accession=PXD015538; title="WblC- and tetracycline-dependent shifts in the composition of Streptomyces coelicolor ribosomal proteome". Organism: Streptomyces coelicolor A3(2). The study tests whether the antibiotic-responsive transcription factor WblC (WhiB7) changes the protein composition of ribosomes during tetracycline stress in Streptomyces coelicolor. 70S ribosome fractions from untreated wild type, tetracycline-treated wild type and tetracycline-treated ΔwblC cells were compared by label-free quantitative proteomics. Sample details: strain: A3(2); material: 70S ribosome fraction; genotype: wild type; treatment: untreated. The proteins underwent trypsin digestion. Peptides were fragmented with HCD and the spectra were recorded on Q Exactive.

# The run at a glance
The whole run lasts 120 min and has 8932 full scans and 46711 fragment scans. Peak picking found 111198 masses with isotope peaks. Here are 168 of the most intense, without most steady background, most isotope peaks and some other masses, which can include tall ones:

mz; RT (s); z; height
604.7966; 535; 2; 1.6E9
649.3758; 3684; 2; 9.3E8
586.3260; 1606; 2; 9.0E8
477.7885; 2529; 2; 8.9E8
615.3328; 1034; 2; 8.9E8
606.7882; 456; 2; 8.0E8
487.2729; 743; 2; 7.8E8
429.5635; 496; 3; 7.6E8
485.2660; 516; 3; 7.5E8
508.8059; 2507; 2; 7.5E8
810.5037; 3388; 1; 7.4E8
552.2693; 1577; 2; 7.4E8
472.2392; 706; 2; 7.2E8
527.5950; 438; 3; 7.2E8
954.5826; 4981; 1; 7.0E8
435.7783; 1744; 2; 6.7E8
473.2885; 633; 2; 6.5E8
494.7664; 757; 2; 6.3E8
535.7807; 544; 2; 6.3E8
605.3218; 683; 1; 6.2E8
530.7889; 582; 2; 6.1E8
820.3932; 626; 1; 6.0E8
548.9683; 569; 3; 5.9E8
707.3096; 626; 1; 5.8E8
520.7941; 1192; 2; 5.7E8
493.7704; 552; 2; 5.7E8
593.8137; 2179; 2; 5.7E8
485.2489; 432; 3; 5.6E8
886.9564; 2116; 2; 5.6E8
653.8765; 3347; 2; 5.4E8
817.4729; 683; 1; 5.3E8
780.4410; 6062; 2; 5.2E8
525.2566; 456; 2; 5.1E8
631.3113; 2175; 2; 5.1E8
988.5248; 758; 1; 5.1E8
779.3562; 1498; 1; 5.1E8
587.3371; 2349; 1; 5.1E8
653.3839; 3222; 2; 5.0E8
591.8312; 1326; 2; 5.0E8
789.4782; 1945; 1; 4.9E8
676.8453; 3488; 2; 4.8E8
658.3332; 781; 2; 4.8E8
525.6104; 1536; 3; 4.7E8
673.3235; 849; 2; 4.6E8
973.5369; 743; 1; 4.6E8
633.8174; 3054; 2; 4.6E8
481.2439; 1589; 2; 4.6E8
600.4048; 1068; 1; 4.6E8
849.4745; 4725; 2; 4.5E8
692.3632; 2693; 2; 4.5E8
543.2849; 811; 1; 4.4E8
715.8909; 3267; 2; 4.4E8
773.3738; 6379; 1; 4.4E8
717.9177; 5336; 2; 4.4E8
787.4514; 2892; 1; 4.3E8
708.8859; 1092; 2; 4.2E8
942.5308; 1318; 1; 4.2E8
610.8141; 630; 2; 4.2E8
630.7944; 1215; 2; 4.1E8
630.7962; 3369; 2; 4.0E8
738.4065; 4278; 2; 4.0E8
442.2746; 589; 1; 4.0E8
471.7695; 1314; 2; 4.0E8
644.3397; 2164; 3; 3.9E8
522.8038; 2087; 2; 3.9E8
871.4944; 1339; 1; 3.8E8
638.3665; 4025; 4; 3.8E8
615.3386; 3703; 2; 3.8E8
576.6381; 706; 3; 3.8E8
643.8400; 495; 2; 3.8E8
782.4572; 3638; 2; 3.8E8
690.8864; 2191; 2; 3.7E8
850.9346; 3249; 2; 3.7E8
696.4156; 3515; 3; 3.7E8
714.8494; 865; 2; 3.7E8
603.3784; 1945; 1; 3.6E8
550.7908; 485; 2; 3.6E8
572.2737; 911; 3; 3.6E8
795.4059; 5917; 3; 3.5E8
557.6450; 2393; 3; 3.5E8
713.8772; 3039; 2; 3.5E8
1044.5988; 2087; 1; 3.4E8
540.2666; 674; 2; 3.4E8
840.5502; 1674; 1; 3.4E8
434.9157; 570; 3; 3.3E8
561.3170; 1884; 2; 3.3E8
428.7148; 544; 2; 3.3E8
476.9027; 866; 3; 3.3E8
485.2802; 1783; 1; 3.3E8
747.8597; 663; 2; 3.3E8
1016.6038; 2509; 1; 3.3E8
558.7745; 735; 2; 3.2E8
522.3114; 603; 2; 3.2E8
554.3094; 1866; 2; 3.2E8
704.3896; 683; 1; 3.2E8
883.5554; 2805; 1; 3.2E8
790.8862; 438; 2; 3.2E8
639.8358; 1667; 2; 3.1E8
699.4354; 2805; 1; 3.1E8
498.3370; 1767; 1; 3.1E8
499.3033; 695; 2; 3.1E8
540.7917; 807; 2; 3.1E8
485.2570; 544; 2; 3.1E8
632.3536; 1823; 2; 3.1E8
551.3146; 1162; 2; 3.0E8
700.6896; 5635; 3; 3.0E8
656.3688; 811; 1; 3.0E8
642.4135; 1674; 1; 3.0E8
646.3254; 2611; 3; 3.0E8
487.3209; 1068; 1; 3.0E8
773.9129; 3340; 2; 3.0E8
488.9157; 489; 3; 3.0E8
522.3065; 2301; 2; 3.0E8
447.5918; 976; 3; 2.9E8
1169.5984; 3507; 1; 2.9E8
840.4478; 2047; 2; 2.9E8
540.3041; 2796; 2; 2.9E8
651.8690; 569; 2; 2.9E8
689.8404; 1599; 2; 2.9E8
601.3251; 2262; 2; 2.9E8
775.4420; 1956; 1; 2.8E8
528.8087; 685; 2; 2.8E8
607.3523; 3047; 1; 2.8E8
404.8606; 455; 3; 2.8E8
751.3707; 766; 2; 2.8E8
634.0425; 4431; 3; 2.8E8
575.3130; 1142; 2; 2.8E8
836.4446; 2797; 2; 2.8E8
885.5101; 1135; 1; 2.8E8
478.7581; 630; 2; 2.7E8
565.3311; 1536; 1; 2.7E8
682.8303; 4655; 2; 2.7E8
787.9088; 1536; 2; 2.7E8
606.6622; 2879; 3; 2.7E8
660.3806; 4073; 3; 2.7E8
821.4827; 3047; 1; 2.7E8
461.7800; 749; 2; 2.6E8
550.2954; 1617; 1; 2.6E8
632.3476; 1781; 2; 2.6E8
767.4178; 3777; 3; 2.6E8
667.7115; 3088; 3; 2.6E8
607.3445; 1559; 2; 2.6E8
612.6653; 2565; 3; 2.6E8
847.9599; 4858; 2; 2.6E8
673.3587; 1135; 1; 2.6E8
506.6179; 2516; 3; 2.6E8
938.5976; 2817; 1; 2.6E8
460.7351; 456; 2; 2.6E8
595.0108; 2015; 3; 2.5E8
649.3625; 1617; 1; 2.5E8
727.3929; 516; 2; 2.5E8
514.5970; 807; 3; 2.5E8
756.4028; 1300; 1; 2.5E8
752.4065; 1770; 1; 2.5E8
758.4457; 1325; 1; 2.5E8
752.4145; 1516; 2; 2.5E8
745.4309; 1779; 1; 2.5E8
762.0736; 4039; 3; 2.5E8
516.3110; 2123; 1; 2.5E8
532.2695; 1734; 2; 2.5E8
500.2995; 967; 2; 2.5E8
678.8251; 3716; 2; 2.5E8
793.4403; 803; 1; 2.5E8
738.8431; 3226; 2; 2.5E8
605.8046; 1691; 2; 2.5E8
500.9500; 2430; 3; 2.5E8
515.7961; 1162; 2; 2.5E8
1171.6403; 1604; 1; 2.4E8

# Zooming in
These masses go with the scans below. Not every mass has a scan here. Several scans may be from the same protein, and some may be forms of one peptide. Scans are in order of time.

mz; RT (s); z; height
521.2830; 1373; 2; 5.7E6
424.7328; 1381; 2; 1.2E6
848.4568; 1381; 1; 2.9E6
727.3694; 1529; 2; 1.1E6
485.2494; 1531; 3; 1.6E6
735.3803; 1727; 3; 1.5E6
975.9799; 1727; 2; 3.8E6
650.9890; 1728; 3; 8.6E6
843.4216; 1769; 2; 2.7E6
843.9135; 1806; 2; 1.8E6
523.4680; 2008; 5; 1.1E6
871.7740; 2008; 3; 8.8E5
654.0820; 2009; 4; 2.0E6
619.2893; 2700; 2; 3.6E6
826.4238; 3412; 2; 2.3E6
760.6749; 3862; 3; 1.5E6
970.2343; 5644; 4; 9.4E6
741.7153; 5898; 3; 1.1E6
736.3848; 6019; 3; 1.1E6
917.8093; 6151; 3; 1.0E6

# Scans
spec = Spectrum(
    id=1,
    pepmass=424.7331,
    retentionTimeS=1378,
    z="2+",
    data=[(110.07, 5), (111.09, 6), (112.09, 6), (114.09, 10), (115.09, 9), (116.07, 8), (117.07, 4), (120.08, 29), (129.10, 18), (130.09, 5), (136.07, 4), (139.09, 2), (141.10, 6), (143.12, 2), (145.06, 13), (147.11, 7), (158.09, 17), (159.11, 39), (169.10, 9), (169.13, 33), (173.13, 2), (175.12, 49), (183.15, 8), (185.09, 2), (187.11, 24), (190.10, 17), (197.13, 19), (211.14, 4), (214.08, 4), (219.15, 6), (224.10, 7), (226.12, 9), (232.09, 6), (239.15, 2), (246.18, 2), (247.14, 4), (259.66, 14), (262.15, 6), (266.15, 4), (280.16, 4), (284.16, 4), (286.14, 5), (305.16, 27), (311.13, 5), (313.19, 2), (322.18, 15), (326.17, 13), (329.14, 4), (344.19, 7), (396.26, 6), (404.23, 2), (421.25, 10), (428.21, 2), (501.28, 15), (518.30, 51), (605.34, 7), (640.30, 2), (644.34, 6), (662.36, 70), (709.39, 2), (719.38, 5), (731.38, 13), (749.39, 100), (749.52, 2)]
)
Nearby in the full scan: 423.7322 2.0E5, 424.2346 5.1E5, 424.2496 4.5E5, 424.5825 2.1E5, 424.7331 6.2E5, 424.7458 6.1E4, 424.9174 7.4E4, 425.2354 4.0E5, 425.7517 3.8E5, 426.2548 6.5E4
Peak labels: 112.09 [immonium R-NH3], 117.07 [internal SG-CO], 120.08 [immonium F], 145.06 [internal SG], 158.09 [y1-NH3], 159.11 [a2], 169.10 [b2-H2O], 169.13 [internal PV-CO], 175.12 [y1], 185.09 [internal SP], 187.11 [b2], 197.13 [internal PV], 214.08 [internal SGS-H2O], 219.15 [internal VF-CO], 226.12 [b3-H2O], 232.09 [internal SGS], 247.14 [internal VF], 259.66 [y4 2+], 266.15 [internal SPV-H2O], 284.16 [internal SPV], 305.16 [y2-NH3], 322.18 [y2], 329.14 [internal SGSP], 344.19 [internal PVF], 404.23 [y3-NH3], 421.25 [y3], 428.21 [b5], 501.28 [y4-NH3], 518.30 [y4], 605.34 [y5], 644.34 [y6-H2O], 662.36 [y6], 731.38 [y7-H2O], 749.39 [y7]
What it could be:
1. VSGSPVFR | 0.99

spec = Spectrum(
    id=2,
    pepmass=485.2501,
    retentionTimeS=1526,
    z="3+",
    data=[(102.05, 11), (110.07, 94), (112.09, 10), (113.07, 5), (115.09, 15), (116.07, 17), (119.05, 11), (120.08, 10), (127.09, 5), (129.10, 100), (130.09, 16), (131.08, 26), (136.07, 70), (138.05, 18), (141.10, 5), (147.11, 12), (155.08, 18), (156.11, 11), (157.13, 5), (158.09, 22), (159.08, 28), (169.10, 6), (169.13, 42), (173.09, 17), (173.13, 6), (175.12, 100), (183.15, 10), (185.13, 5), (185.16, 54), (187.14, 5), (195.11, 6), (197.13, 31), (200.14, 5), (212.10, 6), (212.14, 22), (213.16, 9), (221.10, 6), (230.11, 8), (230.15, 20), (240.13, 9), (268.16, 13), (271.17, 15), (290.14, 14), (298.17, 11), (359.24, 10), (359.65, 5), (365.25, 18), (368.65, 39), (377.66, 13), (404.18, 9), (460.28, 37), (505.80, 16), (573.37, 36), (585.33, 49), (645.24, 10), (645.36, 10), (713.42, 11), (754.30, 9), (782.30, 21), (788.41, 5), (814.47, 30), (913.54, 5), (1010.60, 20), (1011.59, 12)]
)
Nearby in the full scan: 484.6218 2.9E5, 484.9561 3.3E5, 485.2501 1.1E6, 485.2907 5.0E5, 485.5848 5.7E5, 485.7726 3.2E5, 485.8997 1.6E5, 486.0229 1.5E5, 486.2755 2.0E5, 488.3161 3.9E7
Peak labels: 102.05 [a1], 110.07 [immonium H], 112.09 [immonium R-NH3], 158.09 [y1-NH3], 175.12 [y1], 271.17 [y2-NH3], 359.24 [y3], 460.28 [y4], 573.37 [y5], 645.24 [b5], 754.30 [a6], 782.30 [b6]
What it could be:
1. EDDREHVITALR | 0.98

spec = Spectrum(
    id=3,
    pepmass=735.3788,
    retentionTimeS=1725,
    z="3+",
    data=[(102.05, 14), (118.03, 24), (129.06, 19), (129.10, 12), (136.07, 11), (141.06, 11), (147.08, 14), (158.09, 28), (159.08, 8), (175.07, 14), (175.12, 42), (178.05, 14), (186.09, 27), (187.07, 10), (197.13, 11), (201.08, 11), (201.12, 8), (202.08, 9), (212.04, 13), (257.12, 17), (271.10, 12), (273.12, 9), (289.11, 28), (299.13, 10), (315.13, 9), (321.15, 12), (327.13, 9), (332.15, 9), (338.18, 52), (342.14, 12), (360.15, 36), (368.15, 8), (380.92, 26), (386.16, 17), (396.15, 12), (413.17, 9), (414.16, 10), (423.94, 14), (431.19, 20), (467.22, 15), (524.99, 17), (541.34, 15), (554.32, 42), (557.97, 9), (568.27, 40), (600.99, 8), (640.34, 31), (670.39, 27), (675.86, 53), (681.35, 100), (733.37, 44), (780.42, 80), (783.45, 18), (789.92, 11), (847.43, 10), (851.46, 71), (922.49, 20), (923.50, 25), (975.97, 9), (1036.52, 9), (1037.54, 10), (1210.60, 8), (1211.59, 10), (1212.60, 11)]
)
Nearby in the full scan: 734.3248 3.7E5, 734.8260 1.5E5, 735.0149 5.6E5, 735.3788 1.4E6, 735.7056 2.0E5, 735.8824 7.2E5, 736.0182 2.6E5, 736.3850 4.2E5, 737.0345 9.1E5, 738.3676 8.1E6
Peak labels: 102.05 [immonium E], 158.09 [y1-NH3], 175.12 [y1], 186.09 [internal AGG], 257.12 [internal GAAG], 315.13 [internal DGAA], 541.34 [y5], 554.32 [y12 2+], 640.34 [y14 2+], 675.86 [y15 2+], 733.37 [y16 2+], 789.92 [y17 2+], 847.43 [y18 2+], 975.97 [y21 2+]
What it could be:
1. PRAGEDLDAGDGAAGGPRPGLVR | 0.90

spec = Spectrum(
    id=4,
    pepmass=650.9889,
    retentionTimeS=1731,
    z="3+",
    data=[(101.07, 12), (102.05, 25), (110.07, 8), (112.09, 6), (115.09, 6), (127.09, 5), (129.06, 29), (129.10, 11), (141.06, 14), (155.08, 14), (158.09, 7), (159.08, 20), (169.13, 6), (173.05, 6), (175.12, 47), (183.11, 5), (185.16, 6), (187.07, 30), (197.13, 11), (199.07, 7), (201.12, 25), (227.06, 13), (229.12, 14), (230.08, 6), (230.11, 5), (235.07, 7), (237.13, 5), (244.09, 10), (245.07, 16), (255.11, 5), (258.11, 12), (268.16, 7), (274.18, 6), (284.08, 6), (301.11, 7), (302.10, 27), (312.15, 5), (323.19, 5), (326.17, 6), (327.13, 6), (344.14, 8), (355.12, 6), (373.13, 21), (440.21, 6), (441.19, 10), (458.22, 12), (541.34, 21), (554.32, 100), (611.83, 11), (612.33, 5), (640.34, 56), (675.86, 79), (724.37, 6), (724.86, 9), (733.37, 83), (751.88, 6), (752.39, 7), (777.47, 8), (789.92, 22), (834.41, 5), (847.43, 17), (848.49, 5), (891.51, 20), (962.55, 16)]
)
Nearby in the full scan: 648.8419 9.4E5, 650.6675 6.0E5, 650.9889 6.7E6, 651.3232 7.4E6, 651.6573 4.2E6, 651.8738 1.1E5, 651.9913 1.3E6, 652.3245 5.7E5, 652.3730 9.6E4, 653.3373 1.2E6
Against scan 3, this peptide measures about 253.17 Da lighter. The peaks in common include scan 3's y1, y5, y12 2+, y14 2+, y15 2+, y16 2+, y17 2+ and y18 2+.
Peak labels: 101.07 [a2], 102.05 [immonium E], 112.09 [immonium R-NH3], 127.09 [internal GP-CO], 129.06 [b2], 155.08 [internal GP], 158.09 [y1-NH3], 159.08 [internal GE-CO], 173.05 [internal GD], 175.12 [y1], 187.07 [internal GE], 201.12 [internal DL-CO], 227.06 [internal ED-H2O], 229.12 [internal DL], 230.08 [internal GDG], 230.11 [a3], 244.09 [internal DAG], 245.07 [internal ED], 258.11 [b3], 268.16 [internal PGL], 274.18 [y2], 284.08 [internal GED-H2O], 301.11 [internal AGDG], 302.10 [internal GED], 344.14 [internal DLD], 355.12 [b4-H2O], 373.13 [b4], 541.34 [y5], 554.32 [y12 2+], 611.83 [y13 2+], 640.34 [y14 2+], 675.86 [y15 2+], 724.37 [y16-H2O 2+], 724.86 [y16-NH3 2+], 733.37 [y16 2+], 777.47 [y7-NH3], 789.92 [y17 2+], 847.43 [y18 2+], 891.51 [y9-NH3], 962.55 [y10-NH3]
What it could be:
1. AGEDLDAGDGAAGGPRPGLVR | 0.99

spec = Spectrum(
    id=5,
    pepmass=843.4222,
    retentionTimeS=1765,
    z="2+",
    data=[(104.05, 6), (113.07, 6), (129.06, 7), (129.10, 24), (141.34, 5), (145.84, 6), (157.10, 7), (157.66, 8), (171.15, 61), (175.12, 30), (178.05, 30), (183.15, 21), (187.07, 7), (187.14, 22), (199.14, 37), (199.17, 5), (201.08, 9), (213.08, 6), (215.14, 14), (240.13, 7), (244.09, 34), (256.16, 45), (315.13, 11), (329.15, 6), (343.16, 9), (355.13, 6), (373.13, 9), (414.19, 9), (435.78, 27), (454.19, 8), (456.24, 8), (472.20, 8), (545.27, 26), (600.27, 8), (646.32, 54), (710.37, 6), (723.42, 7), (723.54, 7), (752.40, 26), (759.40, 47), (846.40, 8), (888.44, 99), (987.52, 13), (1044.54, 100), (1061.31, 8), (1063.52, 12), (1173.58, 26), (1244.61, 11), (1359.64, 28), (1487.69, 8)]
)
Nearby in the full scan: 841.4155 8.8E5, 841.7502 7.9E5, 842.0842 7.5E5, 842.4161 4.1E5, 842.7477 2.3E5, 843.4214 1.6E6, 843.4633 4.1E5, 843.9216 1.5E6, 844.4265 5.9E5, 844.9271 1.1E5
Peak labels: 129.06 [internal GA], 129.10 [internal VG-CO], 157.10 [internal VG], 171.15 [a2], 175.12 [y1], 187.07 [internal AD], 187.14 [internal IT-CO], 199.14 [b2], 201.08 [internal AE], 215.14 [internal IT], 244.09 [internal GAD], 256.16 [b3], 315.13 [internal GADA], 329.15 [y3-NH3], 343.16 [internal VGAD], 373.13 [internal DAEG], 545.27 [y5], 646.32 [y6], 759.40 [y7], 888.44 [y8], 987.52 [y9], 1044.54 [y10], 1173.58 [y11], 1244.61 [y12], 1359.64 [y13], 1487.69 [y15]
What it could be:
1. VVGADAEGVEITAQNGR | 0.99

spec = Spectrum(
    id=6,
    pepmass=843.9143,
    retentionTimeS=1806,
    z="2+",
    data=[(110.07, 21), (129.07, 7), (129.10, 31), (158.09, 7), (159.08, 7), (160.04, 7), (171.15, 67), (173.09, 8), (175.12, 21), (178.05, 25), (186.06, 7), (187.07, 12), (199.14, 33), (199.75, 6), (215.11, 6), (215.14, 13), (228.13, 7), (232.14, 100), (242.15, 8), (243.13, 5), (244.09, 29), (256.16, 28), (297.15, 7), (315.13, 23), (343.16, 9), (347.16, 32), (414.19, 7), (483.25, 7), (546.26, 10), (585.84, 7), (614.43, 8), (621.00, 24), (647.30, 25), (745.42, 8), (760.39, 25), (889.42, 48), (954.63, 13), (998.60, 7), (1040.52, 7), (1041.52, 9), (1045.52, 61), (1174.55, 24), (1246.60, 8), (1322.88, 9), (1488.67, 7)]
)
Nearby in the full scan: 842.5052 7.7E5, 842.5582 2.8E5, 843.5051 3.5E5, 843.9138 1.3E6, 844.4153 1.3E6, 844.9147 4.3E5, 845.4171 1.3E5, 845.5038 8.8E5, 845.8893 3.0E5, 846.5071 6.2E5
Compared with scan 5, the neutral mass is about 0.98 Da heavier. Shared peaks include scan 5's b2, b3 and y1. Shifted by that mass: scan 5's y5 to 546.26, y6 to 647.30, y7 to 760.39, y8 to 889.42, y10 to 1045.52.
Peak labels: 129.07 [internal GA], 158.09 [y1-NH3], 159.08 [internal AD-CO], 171.15 [a2], 173.09 [internal TA], 175.12 [y1], 187.07 [internal AD], 199.14 [b2], 215.11 [y2-NH3], 215.14 [internal IT], 228.13 [internal VGA], 232.14 [y2], 243.13 [internal EI], 244.09 [internal QN(deam)], 256.16 [b3], 315.13 [internal AQN(deam)], 343.16 [internal VGAD], 347.16 [y3], 546.26 [y5], 647.30 [y6], 760.39 [y7], 889.42 [y8], 1040.52 [b11], 1041.52 [b11 isotope], 1045.52 [y10], 1174.55 [y11], 1488.67 [y15]
What it could be:
1. VVGADAEGVEITAQN(deam)GR | 0.99

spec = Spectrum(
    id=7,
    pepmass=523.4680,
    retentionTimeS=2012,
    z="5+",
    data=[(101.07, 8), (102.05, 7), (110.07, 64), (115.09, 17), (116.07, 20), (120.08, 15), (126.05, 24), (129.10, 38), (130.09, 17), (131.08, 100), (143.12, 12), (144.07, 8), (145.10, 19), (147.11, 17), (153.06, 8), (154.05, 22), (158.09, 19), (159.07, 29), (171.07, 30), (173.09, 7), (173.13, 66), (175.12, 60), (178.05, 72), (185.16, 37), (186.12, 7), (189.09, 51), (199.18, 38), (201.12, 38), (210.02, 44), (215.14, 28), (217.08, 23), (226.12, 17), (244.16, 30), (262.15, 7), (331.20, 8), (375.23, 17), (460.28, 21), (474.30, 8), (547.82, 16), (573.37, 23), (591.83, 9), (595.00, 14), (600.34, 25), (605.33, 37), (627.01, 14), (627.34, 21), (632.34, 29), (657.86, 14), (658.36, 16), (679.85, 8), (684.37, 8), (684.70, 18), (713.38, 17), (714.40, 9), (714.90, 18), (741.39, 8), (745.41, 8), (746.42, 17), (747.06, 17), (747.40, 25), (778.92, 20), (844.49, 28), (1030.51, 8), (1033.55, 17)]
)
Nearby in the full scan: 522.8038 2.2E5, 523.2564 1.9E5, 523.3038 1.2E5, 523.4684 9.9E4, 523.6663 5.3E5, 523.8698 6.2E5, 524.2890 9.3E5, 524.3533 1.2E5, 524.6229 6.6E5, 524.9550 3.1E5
Against scan 2, the neutral mass is about 1159.58 Da heavier. Shared peaks include scan 2's y1, y4 and y5.
Peak labels: 102.05 [immonium E], 110.07 [immonium H], 131.08 [a2], 158.09 [y1-NH3], 159.07 [b2], 175.12 [y1], 460.28 [y4], 547.82 [y9 2+], 573.37 [y5], 605.33 [y10 2+], 627.01 [y16 3+], 627.34 [y16 3+ isotope], 684.37 [y18 3+], 684.70 [y18 3+ isotope], 713.38 [y19 3+], 747.06 [y20 3+]
What it could be:
1. SASETSTAVAVREDDREHVITALR | 0.90

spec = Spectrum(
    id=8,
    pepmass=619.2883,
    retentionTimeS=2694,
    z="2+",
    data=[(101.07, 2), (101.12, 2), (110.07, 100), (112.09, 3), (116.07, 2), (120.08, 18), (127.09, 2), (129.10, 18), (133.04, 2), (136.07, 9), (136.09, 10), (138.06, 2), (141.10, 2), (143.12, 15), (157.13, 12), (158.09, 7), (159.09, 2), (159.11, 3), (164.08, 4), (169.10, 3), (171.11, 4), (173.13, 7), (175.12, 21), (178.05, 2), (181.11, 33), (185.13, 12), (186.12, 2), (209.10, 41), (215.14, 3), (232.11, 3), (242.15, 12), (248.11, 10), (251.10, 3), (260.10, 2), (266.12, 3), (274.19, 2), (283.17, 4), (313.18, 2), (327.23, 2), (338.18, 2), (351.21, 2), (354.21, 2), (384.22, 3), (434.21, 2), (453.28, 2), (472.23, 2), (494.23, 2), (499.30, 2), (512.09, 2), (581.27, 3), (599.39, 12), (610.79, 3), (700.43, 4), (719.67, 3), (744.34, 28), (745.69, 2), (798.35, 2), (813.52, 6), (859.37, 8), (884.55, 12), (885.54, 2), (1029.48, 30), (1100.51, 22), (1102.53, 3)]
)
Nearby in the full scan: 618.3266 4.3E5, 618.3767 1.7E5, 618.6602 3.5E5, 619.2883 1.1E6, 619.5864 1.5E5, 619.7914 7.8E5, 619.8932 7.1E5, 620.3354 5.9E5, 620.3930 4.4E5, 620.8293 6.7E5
Peak labels: 110.07 [immonium H], 112.09 [immonium R-NH3], 120.08 [immonium F], 133.04 [immonium C(cam)], 136.07 [immonium Y], 143.12 [internal GI-CO], 158.09 [y1-NH3], 171.11 [internal GI], 175.12 [y1], 181.11 [a2], 209.10 [b2], 232.11 [internal C(cam)V-CO], 242.15 [internal AGI], 248.11 [b3-H2O], 260.10 [internal C(cam)V], 266.12 [b3], 274.19 [y2], 434.21 [y3], 494.23 [b5], 744.34 [y5], 859.37 [y6], 1029.48 [y8], 1100.51 [y9]
What it could be:
1. HAGIDYFC(cam)VR | 0.99

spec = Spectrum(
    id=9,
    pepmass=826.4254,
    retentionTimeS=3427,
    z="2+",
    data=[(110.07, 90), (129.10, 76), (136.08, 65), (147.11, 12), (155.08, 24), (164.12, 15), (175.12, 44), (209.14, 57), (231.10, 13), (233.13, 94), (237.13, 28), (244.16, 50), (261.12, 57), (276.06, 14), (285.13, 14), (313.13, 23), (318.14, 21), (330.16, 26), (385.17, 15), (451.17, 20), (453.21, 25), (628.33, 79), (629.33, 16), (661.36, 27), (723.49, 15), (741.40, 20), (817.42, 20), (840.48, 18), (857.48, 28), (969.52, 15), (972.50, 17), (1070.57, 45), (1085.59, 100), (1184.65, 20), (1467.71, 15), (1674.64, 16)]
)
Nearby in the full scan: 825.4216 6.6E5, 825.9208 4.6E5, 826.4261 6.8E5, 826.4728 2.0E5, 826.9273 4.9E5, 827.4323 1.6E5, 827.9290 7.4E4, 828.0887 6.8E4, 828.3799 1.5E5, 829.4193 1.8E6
Peak labels: 129.10 [y1-H2O], 136.08 [immonium Y], 147.11 [y1], 244.16 [y2], 318.14 [b3], 330.16 [internal VTE], 385.17 [internal PEGT], 628.33 [y6], 741.40 [y7], 840.48 [y8], 969.52 [y9], 1070.57 [y10]
What it could be:
1. YGPYVTEVLPEGTPK isolated at M+2 | 0.99

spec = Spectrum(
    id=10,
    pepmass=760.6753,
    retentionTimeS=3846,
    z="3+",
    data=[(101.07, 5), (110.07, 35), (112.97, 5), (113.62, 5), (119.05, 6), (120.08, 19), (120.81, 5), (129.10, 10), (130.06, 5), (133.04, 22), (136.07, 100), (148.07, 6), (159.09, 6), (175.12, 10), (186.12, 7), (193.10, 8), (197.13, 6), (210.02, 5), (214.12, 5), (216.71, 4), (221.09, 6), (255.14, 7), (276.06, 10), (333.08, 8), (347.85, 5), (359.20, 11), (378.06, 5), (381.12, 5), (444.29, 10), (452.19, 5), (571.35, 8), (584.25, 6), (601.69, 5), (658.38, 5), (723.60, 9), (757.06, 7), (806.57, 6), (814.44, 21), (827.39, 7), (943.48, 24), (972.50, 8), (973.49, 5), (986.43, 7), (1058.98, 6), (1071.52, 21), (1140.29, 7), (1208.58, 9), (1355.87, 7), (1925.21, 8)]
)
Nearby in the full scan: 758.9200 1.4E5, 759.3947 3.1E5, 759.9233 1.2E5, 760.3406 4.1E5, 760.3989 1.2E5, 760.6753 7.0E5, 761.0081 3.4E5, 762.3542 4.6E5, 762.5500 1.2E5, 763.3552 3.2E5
Peak labels: 101.07 [immonium Q], 110.07 [immonium H], 120.08 [immonium F], 133.04 [immonium C(cam)], 136.07 [immonium Y], 159.09 [immonium W], 175.12 [y1], 193.10 [a2], 221.09 [b2], 255.14 [y2-NH3], 276.06 [internal C(cam)D], 333.08 [internal GC(cam)D], 359.20 [y3], 381.12 [b3], 571.35 [y5], 814.44 [y8], 827.39 [y14-NH3 2+], 943.48 [y9], 1071.52 [y10], 1208.58 [y11]
What it could be:
1. YGC(cam)DIEFWHQEGGELVSPR isolated at M+1 | 0.90

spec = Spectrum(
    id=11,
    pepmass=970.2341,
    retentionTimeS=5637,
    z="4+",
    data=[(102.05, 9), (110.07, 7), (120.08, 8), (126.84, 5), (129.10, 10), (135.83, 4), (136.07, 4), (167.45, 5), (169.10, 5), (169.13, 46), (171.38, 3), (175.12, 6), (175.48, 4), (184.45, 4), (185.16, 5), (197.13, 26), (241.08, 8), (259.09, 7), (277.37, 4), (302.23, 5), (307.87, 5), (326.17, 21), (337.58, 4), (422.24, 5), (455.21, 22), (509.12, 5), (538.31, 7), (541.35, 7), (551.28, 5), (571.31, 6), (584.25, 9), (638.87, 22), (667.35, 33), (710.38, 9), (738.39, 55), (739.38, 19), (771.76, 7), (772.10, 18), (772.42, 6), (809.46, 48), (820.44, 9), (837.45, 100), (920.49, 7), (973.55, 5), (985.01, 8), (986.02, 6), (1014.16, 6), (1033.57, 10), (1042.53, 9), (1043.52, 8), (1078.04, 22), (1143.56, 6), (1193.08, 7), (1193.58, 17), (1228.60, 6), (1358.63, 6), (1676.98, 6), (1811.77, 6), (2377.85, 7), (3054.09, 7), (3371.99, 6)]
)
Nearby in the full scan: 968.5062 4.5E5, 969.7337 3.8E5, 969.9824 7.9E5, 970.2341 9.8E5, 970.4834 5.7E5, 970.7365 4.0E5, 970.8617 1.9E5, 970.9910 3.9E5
Peak labels: 102.05 [immonium E], 120.08 [immonium F], 169.10 [internal AP], 169.13 [internal PV-CO], 175.12 [y1], 197.13 [internal PV], 241.08 [internal EE-H2O], 259.09 [internal EE], 326.17 [internal PVE], 455.21 [internal PVEE], 538.31 [b5], 541.35 [y4], 584.25 [internal PVEEE], 638.87 [y11 2+], 667.35 [b6], 710.38 [a7], 738.39 [b7], 809.46 [a8], 820.44 [y14 2+], 837.45 [b8], 920.49 [y16 2+], 985.01 [y17 2+], 1033.57 [b10], 1042.53 [y18 2+], 1078.04 [y19 2+], 1193.08 [y21 2+], 1193.58 [y21 2+ isotope], 1228.60 [y22 2+]
What it could be:
1. RNPVAEAVPVEEEATEADESLFTDLAPLPEDRIPR isolated at M+2 | 0.90

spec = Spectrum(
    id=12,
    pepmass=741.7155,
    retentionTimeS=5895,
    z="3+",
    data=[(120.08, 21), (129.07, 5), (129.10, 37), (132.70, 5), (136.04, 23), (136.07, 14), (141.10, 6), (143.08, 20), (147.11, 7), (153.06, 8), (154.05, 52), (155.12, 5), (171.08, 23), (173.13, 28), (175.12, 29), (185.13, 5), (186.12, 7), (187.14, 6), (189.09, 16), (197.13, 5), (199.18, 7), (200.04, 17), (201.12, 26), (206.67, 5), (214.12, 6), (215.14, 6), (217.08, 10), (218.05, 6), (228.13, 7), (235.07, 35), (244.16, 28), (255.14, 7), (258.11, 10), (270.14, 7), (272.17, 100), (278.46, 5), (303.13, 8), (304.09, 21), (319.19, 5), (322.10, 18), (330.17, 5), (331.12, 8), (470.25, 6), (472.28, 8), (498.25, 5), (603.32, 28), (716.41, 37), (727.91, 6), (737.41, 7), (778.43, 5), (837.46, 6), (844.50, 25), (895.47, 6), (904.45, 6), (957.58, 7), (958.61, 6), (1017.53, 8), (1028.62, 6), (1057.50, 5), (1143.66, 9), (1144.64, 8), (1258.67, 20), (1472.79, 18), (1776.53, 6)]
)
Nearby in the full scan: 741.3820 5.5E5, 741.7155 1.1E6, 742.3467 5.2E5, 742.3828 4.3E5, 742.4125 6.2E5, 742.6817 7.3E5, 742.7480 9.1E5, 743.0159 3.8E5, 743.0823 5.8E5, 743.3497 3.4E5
Peak labels: 171.08 [b2-CH4SO], 173.13 [internal SL-CO], 175.12 [y1], 185.13 [internal AL], 187.14 [internal TL-CO], 189.09 [internal DT-CO], 197.13 [internal TL-H2O], 201.12 [internal SL], 215.14 [internal TL], 217.08 [internal DT], 228.13 [y4-NH3 2+], 235.07 [b2], 255.14 [y2-NH3], 258.11 [b3-CH4SO], 272.17 [y2], 304.09 [b3-H2O], 322.10 [b3], 472.28 [y4], 603.32 [y5], 716.41 [y6], 727.91 [y13-H2O 2+], 844.50 [y7], 957.58 [y8], 1028.62 [y9], 1258.67 [y11], 1472.79 [y13]
What it could be:
1. SM(ox)SLDTVTLDDALKLMSLPR isolated at M+1 | 0.99

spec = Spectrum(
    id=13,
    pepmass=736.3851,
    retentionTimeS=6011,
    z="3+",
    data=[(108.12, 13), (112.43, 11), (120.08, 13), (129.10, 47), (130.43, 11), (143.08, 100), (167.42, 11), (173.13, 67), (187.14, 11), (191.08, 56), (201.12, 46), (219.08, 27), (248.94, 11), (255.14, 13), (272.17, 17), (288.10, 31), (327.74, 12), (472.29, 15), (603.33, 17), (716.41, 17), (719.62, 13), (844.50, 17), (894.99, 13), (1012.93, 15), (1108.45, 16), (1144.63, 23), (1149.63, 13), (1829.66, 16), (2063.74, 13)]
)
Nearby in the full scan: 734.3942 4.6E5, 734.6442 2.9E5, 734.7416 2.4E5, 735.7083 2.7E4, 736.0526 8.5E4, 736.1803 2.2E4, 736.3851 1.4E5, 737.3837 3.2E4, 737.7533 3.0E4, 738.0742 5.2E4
Peak labels: 191.08 [a2], 219.08 [b2], 255.14 [y2-NH3], 272.17 [y2], 288.10 [b3-H2O], 472.29 [y4], 603.33 [y5], 716.41 [y6], 844.50 [y7]
What it could be:
1. SMSLDTVTLDDALKLMSLPR isolated at M+1 | 0.90

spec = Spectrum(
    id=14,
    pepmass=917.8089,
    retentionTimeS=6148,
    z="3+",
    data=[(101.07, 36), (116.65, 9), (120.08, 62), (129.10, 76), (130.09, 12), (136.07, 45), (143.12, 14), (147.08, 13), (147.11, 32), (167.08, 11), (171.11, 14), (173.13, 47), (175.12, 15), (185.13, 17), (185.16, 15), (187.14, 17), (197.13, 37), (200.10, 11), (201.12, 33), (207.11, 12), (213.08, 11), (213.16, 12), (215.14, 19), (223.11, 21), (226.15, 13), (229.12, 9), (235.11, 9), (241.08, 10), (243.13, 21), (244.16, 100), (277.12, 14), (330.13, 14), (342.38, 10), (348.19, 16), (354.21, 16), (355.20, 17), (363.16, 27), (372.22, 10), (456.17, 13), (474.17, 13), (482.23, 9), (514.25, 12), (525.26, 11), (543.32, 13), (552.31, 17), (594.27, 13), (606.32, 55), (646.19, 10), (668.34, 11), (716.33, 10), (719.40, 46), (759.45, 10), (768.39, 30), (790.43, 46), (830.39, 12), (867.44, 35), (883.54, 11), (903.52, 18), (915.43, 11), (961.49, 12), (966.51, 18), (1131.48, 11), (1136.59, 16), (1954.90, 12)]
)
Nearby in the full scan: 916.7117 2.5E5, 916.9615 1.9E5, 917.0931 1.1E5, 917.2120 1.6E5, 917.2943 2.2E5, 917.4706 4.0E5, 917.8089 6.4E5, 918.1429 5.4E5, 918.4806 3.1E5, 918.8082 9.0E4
Peak labels: 101.07 [immonium Q], 120.08 [immonium F], 129.10 [y1-H2O], 130.09 [y1-NH3], 136.07 [immonium Y], 147.11 [y1], 173.13 [a2], 201.12 [b2], 226.15 [y2-H2O], 244.16 [y2], 330.13 [internal EEA], 348.19 [internal AIY], 354.21 [y3-H2O], 355.20 [y3-NH3], 363.16 [internal YAQ], 372.22 [y3], 552.31 [y10 2+], 606.32 [y5], 719.40 [y6], 790.43 [y7], 903.52 [y8], 915.43 [b8], 966.51 [y17-NH3 2+]
What it could be:
1. SLQTEDQLFEITLEEALAIYAQPK isolated at M+1 | 0.90

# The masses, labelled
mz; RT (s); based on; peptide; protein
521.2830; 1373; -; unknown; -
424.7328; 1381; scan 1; VSGSPVFR; SCO2594
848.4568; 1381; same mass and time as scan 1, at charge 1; VSGSPVFR; SCO2594
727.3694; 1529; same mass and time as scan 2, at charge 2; EDDREHVITALR; SCO2594
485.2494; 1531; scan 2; EDDREHVITALR; SCO2594
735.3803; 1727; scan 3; PRAGEDLDAGDGAAGGPRPGLVR; SCO2594
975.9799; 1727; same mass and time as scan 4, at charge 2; AGEDLDAGDGAAGGPRPGLVR; SCO2594
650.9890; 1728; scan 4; AGEDLDAGDGAAGGPRPGLVR; SCO2594
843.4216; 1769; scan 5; VVGADAEGVEITAQNGR; topA
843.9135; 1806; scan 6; VVGADAEGVEITAQN(deam)GR; topA
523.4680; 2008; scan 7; SASETSTAVAVREDDREHVITALR; SCO2594
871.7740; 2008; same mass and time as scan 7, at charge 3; SASETSTAVAVREDDREHVITALR; SCO2594
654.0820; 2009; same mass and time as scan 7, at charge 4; SASETSTAVAVREDDREHVITALR; SCO2594
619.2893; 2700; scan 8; HAGIDYFC(cam)VR; SCO2594
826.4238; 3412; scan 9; YGPYVTEVLPEGTPK isolated at M+2; topA
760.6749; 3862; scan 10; YGC(cam)DIEFWHQEGGELVSPR isolated at M+1; SCO2594
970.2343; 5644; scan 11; RNPVAEAVPVEEEATEADESLFTDLAPLPEDRIPR isolated at M+2; SCO2594
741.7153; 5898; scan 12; SM(ox)SLDTVTLDDALKLMSLPR isolated at M+1; topA
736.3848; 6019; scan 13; SMSLDTVTLDDALKLMSLPR isolated at M+1; topA
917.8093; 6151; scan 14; SLQTEDQLFEITLEEALAIYAQPK isolated at M+1; topA

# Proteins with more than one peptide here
- Scans 1, 2, 3, 4, 7, 8, 10 and 11: 8 peptides of Exopolysaccharide phosphotransferase SCO2594 (SCO2594, Q9L1I2). These scans cover residues 106-139, 174-181 and 199-273 of its 602 residues.
- Scans 5, 6, 9, 12, 13 and 14: 4 peptides of DNA topoisomerase 1 (topA, Q9X909). These scans cover residues 715-729, 745-781 and 794-817 of its 952 residues.